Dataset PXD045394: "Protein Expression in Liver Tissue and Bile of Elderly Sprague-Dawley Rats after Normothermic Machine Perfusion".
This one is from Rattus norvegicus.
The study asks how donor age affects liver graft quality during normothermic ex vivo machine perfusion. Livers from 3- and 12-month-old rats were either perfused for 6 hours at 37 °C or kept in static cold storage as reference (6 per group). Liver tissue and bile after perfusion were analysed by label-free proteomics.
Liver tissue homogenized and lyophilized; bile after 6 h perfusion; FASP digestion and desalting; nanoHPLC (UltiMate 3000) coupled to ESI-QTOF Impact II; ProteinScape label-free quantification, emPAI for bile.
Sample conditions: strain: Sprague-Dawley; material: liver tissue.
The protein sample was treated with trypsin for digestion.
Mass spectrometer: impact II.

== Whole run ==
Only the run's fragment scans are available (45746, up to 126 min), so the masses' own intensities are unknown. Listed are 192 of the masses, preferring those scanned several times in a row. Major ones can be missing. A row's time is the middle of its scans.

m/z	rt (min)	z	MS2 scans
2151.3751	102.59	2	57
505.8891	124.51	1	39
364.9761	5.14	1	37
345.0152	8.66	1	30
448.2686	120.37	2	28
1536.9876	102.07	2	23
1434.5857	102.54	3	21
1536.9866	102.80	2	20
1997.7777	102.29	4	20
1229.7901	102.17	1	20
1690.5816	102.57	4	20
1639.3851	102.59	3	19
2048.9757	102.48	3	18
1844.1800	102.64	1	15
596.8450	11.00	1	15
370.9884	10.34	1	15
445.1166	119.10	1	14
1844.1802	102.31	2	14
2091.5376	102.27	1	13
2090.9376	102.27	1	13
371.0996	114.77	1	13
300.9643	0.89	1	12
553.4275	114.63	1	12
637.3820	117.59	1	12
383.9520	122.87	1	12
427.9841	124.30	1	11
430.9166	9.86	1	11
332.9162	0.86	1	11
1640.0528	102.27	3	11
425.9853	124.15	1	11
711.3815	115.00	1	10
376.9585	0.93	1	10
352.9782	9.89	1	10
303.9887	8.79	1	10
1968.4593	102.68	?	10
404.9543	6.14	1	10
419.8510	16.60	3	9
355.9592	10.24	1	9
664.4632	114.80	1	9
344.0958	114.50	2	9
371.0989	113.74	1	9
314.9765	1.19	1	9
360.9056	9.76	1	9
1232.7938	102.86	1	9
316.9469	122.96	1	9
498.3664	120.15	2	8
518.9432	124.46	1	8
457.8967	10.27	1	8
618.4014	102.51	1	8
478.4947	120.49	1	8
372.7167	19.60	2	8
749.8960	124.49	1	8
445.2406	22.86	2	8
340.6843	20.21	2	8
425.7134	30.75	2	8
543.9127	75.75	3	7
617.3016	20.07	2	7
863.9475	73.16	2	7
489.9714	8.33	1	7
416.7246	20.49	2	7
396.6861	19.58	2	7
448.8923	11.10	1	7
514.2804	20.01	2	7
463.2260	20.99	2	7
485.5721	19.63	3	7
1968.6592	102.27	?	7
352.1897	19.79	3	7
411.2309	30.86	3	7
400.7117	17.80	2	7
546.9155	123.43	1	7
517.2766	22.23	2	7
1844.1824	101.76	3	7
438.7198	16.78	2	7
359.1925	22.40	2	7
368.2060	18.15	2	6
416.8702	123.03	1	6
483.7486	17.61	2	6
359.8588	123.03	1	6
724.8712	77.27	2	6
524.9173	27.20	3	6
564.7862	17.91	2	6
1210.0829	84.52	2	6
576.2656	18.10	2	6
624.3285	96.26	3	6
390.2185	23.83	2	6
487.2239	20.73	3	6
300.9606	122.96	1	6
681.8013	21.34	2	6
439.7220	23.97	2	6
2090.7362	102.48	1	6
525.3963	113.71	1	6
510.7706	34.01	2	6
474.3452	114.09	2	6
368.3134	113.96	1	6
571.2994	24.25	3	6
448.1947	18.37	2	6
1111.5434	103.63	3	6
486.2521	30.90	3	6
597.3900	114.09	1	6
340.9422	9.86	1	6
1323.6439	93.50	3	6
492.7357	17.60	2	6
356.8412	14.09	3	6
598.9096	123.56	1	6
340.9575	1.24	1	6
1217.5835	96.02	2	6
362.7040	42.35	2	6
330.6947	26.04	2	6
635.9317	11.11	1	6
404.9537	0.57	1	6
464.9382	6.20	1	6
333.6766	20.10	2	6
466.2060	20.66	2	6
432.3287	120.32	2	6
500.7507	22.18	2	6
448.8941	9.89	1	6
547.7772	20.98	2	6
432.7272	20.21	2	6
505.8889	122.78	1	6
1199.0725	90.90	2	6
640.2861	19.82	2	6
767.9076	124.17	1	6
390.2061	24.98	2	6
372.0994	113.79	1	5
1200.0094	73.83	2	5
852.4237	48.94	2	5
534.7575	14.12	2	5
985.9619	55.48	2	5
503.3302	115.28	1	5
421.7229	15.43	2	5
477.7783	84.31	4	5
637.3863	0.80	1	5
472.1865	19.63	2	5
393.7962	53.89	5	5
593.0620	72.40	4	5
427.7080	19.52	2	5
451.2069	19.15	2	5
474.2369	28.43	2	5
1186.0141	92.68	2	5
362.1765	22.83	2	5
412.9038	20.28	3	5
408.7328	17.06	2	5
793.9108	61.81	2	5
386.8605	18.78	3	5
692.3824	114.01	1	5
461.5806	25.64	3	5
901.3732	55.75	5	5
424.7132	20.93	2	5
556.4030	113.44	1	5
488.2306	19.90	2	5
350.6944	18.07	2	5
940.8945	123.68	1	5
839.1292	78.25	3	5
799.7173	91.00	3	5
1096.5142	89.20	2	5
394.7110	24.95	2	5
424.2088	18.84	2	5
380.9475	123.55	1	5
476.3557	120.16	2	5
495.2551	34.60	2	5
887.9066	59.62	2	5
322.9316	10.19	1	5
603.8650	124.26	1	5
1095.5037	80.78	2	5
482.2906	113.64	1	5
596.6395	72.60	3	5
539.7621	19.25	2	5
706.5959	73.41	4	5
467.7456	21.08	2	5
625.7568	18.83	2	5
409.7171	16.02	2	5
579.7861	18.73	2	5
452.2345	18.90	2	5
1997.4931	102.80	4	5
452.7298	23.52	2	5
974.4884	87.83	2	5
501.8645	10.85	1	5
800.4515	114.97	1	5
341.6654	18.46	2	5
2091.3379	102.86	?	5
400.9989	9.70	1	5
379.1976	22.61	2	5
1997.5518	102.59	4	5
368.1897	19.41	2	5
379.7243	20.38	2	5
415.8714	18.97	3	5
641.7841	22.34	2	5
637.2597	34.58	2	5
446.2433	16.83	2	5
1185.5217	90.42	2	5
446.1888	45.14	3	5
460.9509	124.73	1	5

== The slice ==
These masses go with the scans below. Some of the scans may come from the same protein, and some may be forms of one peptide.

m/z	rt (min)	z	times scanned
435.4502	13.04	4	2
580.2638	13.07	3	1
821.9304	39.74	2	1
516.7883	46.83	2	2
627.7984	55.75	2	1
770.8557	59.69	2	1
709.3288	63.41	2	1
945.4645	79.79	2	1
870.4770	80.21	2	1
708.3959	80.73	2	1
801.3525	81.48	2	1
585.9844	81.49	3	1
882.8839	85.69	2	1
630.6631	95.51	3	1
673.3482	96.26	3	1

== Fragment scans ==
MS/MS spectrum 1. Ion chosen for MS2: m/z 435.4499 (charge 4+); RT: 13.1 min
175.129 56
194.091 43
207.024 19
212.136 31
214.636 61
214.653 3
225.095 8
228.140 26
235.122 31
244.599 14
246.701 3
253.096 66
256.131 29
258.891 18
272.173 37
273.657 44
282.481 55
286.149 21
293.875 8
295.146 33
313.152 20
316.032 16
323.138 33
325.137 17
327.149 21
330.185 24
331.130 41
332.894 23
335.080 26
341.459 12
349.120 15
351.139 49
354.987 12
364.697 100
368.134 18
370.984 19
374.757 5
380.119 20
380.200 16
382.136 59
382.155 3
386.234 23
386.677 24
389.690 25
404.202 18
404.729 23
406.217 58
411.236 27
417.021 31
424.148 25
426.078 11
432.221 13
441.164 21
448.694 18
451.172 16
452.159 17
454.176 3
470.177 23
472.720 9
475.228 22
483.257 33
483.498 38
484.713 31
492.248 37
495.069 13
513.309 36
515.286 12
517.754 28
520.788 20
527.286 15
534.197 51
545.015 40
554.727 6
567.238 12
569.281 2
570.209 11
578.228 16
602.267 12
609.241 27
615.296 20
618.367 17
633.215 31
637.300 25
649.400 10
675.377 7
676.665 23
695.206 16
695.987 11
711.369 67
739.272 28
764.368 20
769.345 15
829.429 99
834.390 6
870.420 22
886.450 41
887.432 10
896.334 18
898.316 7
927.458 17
Assignment: DHESTEGPGTGQDRPR (very high, 99%)
Protein: Sterol 26-hydroxylase, mitochondrial (Cyp27a1, P17178)
Fragment assignments: 214.636 = y3(2+) | 225.095 = a2 | 253.096 = b2 | 256.131 = int(PGT) | 272.173 = y2 | 313.152 = int(GPGT) | 364.697 = y6(2+) | 382.136 = b3 | 406.217 = y7-H2O(2+) | 483.257 = y9-H2O(2+) | 492.248 = y9(2+) | 570.209 = b5 | 829.429 = y7 | 886.450 = y8

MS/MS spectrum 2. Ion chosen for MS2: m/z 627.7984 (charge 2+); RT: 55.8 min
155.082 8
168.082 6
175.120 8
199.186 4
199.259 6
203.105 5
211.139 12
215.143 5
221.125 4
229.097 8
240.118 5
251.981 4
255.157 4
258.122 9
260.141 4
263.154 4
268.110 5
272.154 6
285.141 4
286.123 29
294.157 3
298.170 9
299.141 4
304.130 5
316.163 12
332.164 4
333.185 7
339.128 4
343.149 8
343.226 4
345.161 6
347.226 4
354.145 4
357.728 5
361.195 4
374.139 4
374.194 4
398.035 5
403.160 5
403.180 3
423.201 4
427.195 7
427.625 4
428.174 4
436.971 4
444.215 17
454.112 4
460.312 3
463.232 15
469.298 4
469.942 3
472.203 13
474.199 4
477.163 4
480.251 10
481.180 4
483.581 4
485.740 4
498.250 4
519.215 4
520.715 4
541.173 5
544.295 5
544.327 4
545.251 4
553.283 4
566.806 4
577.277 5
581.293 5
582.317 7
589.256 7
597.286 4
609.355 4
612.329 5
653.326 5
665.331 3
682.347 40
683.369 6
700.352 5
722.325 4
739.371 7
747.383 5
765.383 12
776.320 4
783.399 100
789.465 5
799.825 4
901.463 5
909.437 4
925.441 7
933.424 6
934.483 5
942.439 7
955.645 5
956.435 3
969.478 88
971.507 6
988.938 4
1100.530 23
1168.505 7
Assignment: GPMWTTTFGTR (very high, 99%)
Protein: Sterol 26-hydroxylase, mitochondrial (Cyp27a1, P17178)
Fragment assignments: 155.082 = b2 | 175.120 = y1 | 258.122 = a3 | 268.110 = b3-H2O | 286.123 = b3 | 316.163 = y3-NH3 | 333.185 = y3 | 463.232 = y4-NH3 | 472.203 = b4 | 480.251 = y4 | 581.293 = y5 | 665.331 = y6-NH3 | 682.347 = y6 | 765.383 = y7-H2O | 783.399 = y7 | 969.478 = y8 | 1100.530 = y9

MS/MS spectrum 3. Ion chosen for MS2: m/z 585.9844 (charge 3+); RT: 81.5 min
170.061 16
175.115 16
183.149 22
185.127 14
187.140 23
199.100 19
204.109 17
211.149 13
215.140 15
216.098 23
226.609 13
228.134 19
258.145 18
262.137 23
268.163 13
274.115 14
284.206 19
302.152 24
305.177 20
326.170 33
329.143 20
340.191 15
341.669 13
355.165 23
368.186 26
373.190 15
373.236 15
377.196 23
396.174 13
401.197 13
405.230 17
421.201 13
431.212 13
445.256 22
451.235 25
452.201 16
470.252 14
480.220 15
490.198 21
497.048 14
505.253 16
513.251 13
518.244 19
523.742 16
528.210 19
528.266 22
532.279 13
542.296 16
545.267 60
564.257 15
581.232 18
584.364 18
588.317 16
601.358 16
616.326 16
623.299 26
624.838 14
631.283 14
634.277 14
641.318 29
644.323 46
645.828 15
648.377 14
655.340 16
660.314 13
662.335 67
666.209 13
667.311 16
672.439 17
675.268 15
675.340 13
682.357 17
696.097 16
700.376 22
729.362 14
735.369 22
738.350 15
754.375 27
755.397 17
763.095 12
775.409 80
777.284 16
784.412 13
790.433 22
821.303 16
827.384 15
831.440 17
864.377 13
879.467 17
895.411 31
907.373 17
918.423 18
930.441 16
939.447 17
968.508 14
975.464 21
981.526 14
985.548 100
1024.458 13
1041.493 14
Assignment: TNVNLASAPLLEQVMR (high, 90%)
Protein: Sterol 26-hydroxylase, mitochondrial (Cyp27a1, P17178)
Fragment assignments: 216.098 = b2 | 405.230 = y3 | 542.296 = b5 | 644.323 = y5-H2O | 662.335 = y5 | 682.357 = b7-H2O | 700.376 = b7 | 754.375 = b8-NH3 | 775.409 = y6 | 968.508 = y8-NH3 | 981.526 = b10 | 985.548 = y8

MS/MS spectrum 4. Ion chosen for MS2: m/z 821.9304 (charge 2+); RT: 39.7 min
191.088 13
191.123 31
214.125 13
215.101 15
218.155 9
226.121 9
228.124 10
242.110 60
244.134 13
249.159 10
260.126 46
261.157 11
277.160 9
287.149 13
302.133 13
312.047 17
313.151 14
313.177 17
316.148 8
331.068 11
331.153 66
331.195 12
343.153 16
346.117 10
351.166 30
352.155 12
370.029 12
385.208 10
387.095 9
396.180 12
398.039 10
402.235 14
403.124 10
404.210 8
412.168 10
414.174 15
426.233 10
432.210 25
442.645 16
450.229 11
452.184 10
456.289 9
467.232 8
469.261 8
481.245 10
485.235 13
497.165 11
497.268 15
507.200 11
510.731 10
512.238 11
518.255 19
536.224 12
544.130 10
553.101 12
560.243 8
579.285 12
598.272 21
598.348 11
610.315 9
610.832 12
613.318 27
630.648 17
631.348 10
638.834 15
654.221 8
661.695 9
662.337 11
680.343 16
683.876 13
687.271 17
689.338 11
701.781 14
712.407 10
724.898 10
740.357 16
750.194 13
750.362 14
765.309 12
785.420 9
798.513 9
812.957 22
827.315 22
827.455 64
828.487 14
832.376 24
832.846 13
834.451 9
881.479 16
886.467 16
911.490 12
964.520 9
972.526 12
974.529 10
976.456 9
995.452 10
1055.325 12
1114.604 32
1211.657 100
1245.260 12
Assignment: STAATPSTVPTNIAPSK (high, 90%)
Protein: Mitochondrial antiviral-signaling protein (Mavs, Q66HG9)
Fragment assignments: 242.110 = b3-H2O | 260.126 = b3 | 313.151 = b4-H2O | 331.195 = y3 | 385.208 = y4-NH3 | 402.235 = y4 | 404.210 = a5 | 426.233 = int(PTNI) | 432.210 = b5 | 497.268 = int(PTNIA) | 598.272 = b7-H2O | 683.876 = y14-NH3(2+) | 712.407 = y7-H2O | 827.455 = y8 | 1114.604 = y11 | 1211.657 = y12

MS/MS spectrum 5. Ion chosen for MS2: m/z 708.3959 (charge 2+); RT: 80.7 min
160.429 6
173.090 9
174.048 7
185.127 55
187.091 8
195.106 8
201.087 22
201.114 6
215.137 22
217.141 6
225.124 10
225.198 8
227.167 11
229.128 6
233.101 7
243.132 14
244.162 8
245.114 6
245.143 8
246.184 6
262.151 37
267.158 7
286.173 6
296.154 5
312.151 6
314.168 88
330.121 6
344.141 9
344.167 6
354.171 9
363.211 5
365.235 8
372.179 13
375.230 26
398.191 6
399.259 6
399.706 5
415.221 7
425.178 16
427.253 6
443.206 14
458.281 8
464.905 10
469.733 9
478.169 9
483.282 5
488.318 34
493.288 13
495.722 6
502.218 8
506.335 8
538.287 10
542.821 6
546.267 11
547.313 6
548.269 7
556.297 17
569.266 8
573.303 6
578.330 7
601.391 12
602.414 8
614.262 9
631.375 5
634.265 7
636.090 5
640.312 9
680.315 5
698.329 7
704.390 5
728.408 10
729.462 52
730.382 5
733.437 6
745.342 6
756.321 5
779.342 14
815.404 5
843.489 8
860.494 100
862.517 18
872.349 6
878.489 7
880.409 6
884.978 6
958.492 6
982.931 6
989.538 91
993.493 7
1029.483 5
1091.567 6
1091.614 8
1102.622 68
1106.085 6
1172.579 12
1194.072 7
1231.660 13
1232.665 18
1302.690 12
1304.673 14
Assignment: IAELEMQLLLSR (very high, 99%)
Protein: Sterol 26-hydroxylase, mitochondrial (Cyp27a1, P17178)
Fragment assignments: 173.090 = int(AE-CO) | 185.127 = b2 | 201.087 = int(AE) | 215.137 = int(EL-CO) | 225.124 = int(EL-H2O) | 243.132 = int(EL) | 262.151 = y2 | 286.173 = a3 | 296.154 = b3-H2O | 314.168 = b3 | 365.235 = y6(2+) | 375.230 = y3 | 399.259 = a4 | 427.253 = b4 | 488.318 = y4 | 538.287 = b5-H2O | 542.821 = y9-H2O(2+) | 556.297 = b5 | 601.391 = y5 | 729.462 = y6 | 815.404 = b7 | 843.489 = y7-NH3 | 860.494 = y7 | 989.538 = y8 | 1102.622 = y9 | 1231.660 = y10 | 1232.665 = y10 M+1 | 1302.690 = y11

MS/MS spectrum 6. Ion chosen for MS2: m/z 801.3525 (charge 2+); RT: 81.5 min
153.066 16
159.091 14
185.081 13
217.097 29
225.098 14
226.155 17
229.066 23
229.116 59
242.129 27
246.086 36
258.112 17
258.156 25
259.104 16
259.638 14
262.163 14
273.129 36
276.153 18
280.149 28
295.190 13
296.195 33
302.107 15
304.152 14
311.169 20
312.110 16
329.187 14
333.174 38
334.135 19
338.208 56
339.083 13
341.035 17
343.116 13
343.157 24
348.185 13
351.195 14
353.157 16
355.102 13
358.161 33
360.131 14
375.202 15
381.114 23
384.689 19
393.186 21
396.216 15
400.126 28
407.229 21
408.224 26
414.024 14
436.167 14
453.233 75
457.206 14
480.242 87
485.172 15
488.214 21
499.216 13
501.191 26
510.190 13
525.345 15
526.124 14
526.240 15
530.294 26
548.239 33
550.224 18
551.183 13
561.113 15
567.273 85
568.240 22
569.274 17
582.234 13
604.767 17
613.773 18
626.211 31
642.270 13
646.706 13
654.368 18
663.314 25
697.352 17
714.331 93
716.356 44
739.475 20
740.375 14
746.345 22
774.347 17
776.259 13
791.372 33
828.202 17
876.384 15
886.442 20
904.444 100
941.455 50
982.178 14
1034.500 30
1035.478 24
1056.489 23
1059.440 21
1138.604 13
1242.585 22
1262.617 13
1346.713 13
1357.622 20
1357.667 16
Assignment: MNNWDNIFSFGEK (very high, 99%)
Protein: Sterol 26-hydroxylase, mitochondrial (Cyp27a1, P17178)
Fragment assignments: 159.091 = W immonium | 229.066 = b2-NH3 | 246.086 = b2 | 276.153 = y2 | 333.174 = y3 | 360.131 = b3 | 480.242 = y4 | 567.273 = y5 | 714.331 = y6 | 941.455 = y8 | 1056.489 = y9

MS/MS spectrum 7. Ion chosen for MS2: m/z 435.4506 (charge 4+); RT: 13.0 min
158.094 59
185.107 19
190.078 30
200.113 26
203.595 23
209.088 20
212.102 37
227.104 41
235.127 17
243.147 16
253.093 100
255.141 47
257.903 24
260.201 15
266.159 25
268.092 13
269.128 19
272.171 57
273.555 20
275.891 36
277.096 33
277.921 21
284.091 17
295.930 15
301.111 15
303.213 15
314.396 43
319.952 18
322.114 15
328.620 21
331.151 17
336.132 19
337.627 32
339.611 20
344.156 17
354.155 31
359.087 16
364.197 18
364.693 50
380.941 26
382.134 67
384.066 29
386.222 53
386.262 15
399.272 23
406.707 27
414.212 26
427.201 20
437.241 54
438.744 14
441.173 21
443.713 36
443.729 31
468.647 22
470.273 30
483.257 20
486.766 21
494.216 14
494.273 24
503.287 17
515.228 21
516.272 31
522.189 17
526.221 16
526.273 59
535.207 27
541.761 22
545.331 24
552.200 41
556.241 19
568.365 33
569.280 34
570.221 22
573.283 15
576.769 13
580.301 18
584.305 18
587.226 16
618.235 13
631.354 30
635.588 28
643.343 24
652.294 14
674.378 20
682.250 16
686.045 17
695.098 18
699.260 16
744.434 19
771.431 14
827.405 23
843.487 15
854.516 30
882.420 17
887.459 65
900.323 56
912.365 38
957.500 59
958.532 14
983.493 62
Same precursor as scan 1 and at about the same time. The peaks in common include scan 1's b2, b3, b5, y2 and y6(2+).
Assignment: DHESTEGPGTGQDRPR (high, 90%)
Protein: Sterol 26-hydroxylase, mitochondrial (Cyp27a1, P17178)
Fragment assignments: 158.094 = y1-NH3 | 212.102 = int(GPG) | 253.093 = b2 | 255.141 = y2-NH3 | 272.171 = y2 | 344.156 = int(GTGQ) | 364.693 = y6(2+) | 382.134 = b3 | 406.707 = y7-NH3(2+) | 443.729 = y8(2+) | 483.257 = y9-H2O(2+) | 526.273 = y4-NH3 | 552.200 = b5-H2O | 570.221 = b5 | 576.769 = y11-NH3(2+) | 699.260 = b6 | 983.493 = y9

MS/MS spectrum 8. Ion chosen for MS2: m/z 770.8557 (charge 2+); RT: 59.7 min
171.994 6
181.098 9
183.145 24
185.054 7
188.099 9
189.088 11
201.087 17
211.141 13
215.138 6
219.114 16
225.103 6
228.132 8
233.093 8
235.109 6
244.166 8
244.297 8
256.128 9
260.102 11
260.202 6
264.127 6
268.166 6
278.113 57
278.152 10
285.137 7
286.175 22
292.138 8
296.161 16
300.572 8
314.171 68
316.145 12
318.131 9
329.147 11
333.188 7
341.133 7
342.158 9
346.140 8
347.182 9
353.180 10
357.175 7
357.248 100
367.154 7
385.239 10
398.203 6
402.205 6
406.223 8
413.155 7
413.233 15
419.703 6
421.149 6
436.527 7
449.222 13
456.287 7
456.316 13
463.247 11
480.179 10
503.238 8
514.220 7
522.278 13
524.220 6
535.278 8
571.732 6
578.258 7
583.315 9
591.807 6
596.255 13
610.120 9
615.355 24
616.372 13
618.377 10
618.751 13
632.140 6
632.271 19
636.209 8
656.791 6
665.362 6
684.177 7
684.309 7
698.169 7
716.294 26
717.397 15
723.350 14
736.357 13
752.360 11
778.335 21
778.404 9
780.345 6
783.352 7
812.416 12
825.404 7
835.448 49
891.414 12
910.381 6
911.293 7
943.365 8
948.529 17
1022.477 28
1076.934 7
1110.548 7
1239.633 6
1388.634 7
Assignment: YNLQMLEAEGNMK (very high, 99%)
Protein: FAD synthase (rCG_62600, A6J6F7)
Fragment assignments: 260.102 = b2-H2O | 278.113 = b2 | 278.152 = y2 | 316.145 = y6-H2O(2+) | 449.222 = y4 | 578.258 = y5 | 632.271 = y6-NH3 | 778.335 = y7 | 891.414 = y8 | 1022.477 = y9

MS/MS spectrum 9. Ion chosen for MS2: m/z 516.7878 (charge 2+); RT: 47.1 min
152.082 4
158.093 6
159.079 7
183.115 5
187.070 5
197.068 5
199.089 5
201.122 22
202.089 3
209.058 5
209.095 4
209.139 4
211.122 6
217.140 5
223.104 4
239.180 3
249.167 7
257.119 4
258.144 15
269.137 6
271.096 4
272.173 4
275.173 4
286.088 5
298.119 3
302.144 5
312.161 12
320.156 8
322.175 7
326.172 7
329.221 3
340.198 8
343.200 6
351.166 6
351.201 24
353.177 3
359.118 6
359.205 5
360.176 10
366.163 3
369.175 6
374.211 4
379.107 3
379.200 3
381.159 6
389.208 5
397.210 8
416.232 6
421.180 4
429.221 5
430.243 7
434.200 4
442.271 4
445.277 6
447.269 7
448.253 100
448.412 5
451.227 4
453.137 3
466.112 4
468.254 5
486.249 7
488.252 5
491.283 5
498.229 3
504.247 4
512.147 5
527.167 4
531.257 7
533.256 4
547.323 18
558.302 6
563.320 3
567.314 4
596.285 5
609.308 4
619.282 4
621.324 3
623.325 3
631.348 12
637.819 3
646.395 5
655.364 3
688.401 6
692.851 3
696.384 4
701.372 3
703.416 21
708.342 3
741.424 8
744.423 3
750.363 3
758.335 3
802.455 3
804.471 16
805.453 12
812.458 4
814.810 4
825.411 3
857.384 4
Assignment: EVTGVVPFGK (very high, 99%)
Protein: Sterol 26-hydroxylase, mitochondrial (Cyp27a1, P17178)
Fragment assignments: 201.122 = a2 | 258.144 = int(VTG) | 312.161 = b3-H2O | 351.201 = y3 | 369.175 = b4-H2O | 430.243 = y4-H2O | 448.253 = y4 | 468.254 = b5-H2O | 486.249 = b5 | 547.323 = y5 | 567.314 = b6-H2O | 646.395 = y6 | 703.416 = y7 | 804.471 = y8

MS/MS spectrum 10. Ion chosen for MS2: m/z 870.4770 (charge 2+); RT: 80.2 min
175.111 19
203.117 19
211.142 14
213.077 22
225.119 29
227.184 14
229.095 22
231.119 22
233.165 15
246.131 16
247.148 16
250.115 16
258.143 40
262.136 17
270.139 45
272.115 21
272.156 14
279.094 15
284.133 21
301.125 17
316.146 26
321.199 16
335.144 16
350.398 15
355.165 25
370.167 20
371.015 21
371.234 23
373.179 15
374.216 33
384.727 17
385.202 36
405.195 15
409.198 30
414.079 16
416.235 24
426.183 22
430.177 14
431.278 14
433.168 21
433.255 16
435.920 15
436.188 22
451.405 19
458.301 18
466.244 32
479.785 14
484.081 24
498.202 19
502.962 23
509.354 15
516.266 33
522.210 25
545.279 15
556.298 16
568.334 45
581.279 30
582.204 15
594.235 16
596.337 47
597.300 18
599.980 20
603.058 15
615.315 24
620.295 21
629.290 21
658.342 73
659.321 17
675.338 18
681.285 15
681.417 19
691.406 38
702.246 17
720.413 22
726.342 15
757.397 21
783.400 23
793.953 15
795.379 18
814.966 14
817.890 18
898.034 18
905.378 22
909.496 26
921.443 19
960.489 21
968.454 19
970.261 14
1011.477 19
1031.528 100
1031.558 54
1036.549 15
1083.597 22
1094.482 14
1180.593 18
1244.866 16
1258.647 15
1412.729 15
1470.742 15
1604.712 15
Assignment: LPQGSLIPYLPDAVEK (high, 90%)
Protein: FAD synthase (rCG_62600, A6J6F7)
Fragment assignments: 211.142 = b2 | 258.143 = y2-H2O | 516.266 = y9(2+) | 596.337 = b6 | 658.342 = y6 | 691.406 = b7-H2O | 1031.528 = y9

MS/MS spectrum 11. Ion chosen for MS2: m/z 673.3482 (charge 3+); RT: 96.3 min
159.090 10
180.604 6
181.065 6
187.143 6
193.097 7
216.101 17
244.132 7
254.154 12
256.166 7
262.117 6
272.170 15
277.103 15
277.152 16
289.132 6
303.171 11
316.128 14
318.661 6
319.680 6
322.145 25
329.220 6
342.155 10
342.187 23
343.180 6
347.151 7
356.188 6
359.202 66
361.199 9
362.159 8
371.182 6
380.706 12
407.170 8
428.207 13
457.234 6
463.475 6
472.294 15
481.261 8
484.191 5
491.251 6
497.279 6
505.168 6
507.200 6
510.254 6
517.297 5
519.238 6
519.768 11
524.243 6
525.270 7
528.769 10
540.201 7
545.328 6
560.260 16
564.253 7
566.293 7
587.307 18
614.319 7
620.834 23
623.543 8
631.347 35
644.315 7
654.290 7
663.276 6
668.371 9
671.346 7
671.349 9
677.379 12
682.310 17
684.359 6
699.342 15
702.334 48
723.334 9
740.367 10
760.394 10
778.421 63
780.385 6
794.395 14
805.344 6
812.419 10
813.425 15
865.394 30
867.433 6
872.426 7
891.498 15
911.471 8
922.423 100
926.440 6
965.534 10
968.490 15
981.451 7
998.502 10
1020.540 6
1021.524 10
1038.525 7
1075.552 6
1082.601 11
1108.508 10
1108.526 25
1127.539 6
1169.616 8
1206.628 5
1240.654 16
Assignment: QLGNQGTLWELFNTLQR (high, 90%)
Protein: Mitochondrial antiviral-signaling protein (Mavs, Q66HG9)
Fragment assignments: 159.090 = W immonium | 303.171 = y2 | 380.706 = y6-H2O(2+) | 517.297 = y4 | 524.243 = b5-NH3 | 614.319 = y5-NH3 | 631.347 = y5 | 671.346 = a7 | 682.310 = b7-NH3 | 699.342 = b7 | 760.394 = y6-H2O | 778.421 = y6 | 812.419 = b8 | 891.498 = y7 | 998.502 = b9 | 1020.540 = y8 | 1127.539 = b10 | 1206.628 = y9

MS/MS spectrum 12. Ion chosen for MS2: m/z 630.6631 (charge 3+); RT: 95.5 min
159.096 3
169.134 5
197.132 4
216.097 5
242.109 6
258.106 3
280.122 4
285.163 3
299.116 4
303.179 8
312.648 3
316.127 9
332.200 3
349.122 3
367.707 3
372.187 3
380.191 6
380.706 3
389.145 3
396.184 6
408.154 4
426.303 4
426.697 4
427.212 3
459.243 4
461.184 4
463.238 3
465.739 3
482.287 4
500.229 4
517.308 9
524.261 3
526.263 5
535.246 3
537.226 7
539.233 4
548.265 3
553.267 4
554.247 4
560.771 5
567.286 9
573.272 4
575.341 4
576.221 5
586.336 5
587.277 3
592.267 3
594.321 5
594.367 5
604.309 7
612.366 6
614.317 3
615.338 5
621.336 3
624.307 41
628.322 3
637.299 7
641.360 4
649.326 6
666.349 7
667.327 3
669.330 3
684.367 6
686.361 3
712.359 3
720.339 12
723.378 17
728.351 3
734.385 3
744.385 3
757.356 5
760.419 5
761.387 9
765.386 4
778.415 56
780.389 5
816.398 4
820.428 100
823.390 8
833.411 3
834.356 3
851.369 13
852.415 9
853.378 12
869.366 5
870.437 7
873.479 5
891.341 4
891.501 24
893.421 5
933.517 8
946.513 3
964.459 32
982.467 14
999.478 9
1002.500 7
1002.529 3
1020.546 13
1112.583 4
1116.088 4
Relative to scan 11, this peptide measures about 128.06 Da lighter. Recurring here: scan 11's y2, y4, y6, y7 and y8. Moved by the same mass: scan 11's b8 to 684.367 (b7 here), b9 to 870.437 (b8 here), b10 to 999.478 (b9 here).
Assignment: LGNQGTLWELFNTLQR (high, 90%)
Protein: Mitochondrial antiviral-signaling protein (Mavs, Q66HG9)
Fragment assignments: 303.179 = y2 | 380.706 = y6-H2O(2+) | 396.184 = b4-NH3 | 517.308 = y4 | 553.267 = b6-H2O | 554.247 = b6-NH3 | 614.317 = y5-NH3 | 666.349 = b7-H2O | 684.367 = b7 | 760.419 = y6-H2O | 761.387 = y6-NH3 | 778.415 = y6 | 870.437 = b8 | 873.479 = y7-H2O | 891.501 = y7 | 982.467 = b9-NH3 | 999.478 = b9 | 1002.529 = y8-H2O | 1020.546 = y8 | 1112.583 = b10

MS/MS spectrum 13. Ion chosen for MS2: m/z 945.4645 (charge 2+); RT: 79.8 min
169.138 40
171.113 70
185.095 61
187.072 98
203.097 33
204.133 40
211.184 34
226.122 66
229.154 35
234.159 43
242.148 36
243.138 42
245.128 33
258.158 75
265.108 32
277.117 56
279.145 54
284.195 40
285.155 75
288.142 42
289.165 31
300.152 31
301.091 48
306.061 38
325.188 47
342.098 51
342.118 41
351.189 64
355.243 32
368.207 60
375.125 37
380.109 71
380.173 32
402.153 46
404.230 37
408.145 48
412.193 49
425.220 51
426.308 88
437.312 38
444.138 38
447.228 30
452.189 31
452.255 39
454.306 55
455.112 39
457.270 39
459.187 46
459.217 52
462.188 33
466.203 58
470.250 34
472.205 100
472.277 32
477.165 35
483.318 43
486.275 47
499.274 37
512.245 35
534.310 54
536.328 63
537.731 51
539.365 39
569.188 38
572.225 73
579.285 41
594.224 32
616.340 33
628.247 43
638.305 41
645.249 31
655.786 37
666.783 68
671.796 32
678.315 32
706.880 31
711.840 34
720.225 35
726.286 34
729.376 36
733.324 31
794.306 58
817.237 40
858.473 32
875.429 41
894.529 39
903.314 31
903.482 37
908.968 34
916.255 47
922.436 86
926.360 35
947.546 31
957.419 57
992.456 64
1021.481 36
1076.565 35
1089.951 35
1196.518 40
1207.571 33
Assignment: GLLGTLNDNPEDDFTLR (high, 90%)
Protein: Sushi domain containing 2 (Susd2, A0A0G2K0Q8)
Fragment assignments: 171.113 = b2 | 284.195 = b3 | 536.328 = y4 | 992.456 = y8

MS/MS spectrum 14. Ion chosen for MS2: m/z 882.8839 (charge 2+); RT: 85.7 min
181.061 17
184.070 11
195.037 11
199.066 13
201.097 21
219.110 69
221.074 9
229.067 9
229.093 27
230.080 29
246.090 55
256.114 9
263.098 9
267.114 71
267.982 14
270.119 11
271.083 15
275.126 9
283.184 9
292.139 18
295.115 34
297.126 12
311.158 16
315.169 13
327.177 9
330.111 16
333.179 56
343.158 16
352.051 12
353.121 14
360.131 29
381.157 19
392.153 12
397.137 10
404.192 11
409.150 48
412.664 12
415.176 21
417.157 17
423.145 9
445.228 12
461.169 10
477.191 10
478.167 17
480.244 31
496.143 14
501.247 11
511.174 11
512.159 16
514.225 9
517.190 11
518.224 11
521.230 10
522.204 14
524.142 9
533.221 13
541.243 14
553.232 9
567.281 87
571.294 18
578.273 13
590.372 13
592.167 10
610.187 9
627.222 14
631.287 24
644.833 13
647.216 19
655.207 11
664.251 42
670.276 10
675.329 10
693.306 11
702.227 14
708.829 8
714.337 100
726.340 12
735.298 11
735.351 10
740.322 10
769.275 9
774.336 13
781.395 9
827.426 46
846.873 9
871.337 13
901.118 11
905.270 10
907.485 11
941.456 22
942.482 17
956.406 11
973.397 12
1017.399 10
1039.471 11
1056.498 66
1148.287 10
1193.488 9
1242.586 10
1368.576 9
Relative to scan 6, the neutral mass is about 163.06 Da heavier. Recurring here: scan 6's y3, y4, y5, y6, y8 and y9. Moved by the same mass: scan 6's b2 to 409.150 (b3 here).
Assignment: YMNNWDNIFSFGEK (very high, 99%)
Protein: Sterol 26-hydroxylase, mitochondrial (Cyp27a1, P17178)
Fragment assignments: 267.114 = a2 | 295.115 = b2 | 315.169 = y3-H2O | 333.179 = y3 | 343.158 = int(DNI) | 360.131 = int(MNN) | 381.157 = a3 | 409.150 = b3 | 480.244 = y4 | 567.281 = y5 | 714.337 = y6 | 827.426 = y7 | 941.456 = y8 | 1039.471 = y9-NH3 | 1056.498 = y9 | 1242.586 = y10

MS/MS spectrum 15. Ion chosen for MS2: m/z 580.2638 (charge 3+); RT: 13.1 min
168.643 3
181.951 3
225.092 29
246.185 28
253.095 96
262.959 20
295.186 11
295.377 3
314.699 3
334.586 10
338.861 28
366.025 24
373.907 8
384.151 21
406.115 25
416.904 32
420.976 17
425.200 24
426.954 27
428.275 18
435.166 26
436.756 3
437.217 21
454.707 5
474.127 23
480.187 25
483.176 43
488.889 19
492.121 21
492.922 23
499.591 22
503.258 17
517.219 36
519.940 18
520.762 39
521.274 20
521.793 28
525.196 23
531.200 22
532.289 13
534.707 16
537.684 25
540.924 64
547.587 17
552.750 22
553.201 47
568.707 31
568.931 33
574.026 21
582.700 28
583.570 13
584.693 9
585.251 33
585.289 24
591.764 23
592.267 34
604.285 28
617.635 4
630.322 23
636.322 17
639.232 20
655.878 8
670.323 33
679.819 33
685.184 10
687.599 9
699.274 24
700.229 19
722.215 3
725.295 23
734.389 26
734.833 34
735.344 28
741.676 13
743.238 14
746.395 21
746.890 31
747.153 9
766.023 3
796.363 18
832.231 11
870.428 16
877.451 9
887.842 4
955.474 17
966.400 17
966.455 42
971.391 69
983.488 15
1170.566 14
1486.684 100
Assignment: DHESTEGPGTGQDRPR (high, 90%)
Protein: Sterol 26-hydroxylase, mitochondrial (Cyp27a1, P17178)
Fragment assignments: 253.095 = b2 | 428.275 = y3 | 520.762 = y10(2+) | 534.707 = b11(2+) | 585.289 = y11(2+) | 670.323 = y13-H2O(2+) | 725.295 = b14-H2O(2+) | 734.833 = y14-H2O(2+) | 735.344 = y14-NH3(2+) | 983.488 = y9 | 1486.684 = y14

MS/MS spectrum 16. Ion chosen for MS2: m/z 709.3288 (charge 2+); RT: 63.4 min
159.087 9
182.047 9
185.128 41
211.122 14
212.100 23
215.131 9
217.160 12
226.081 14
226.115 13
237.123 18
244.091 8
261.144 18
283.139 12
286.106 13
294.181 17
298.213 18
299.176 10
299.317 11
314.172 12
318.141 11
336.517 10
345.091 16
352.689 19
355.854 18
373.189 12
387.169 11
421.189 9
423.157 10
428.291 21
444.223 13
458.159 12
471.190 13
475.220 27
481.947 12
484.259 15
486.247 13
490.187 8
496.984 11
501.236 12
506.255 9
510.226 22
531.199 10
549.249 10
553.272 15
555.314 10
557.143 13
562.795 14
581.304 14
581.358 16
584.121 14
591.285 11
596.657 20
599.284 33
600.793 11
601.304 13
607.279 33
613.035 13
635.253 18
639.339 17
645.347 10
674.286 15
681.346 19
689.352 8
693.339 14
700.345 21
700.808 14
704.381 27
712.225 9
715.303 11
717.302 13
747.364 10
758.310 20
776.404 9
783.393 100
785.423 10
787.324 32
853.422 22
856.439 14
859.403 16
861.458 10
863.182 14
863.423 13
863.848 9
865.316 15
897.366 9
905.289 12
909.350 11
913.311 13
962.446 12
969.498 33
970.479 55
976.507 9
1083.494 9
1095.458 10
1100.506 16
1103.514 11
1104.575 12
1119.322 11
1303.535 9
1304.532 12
Against scan 2, the neutral mass is about 163.06 Da heavier. The peaks in common include scan 2's y5, y7 and y9. Moved by the same mass: that scan's b2 to 318.141 (b3 here), b4 to 635.253 (b5 here).
Assignment: YGPMWTTTFGTR (high, 90%)
Protein: Sterol 26-hydroxylase, mitochondrial (Cyp27a1, P17178)
Fragment assignments: 159.087 = W immonium | 318.141 = b3 | 581.304 = y5 | 599.284 = y10(2+) | 635.253 = b5 | 700.808 = parent-NH3(2+) | 783.393 = y7 | 1083.494 = y9-NH3 | 1100.506 = y9

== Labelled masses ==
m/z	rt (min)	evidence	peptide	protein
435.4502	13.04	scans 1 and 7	DHESTEGPGTGQDRPR	Cyp27a1
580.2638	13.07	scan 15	DHESTEGPGTGQDRPR	Cyp27a1
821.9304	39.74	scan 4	STAATPSTVPTNIAPSK	Mavs
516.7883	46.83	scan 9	EVTGVVPFGK	Cyp27a1
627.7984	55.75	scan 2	GPMWTTTFGTR	Cyp27a1
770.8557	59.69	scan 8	YNLQMLEAEGNMK	FAD synthase (A6J6F7)
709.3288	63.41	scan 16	YGPMWTTTFGTR	Cyp27a1
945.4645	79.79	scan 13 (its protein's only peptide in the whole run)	GLLGTLNDNPEDDFTLR	Susd2 (rests on one peptide)
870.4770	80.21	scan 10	LPQGSLIPYLPDAVEK	FAD synthase (A6J6F7)
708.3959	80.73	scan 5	IAELEMQLLLSR	Cyp27a1
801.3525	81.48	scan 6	MNNWDNIFSFGEK	Cyp27a1
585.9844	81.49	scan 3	TNVNLASAPLLEQVMR	Cyp27a1
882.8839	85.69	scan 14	YMNNWDNIFSFGEK	Cyp27a1
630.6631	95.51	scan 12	LGNQGTLWELFNTLQR	Mavs
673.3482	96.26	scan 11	QLGNQGTLWELFNTLQR	Mavs

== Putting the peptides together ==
- Scans 1, 2, 3, 5, 6, 7, 9, 14, 15 and 16: 8 peptides of Sterol 26-hydroxylase, mitochondrial (Cyp27a1, P17178). These scans cover residues 40-55, 94-121, 273-286, 366-375 and 484-495 of its 533 residues.
- Scans 4, 11 and 12: 3 peptides of Mitochondrial antiviral-signaling protein (Mavs, Q66HG9). These scans cover residues 48-64 and 312-328 of its 507 residues.
- Scans 8 and 10: 2 peptides of FAD synthase (rCG_62600, A6J6F7). These scans cover residues 249-264 and 359-371 of its 552 residues.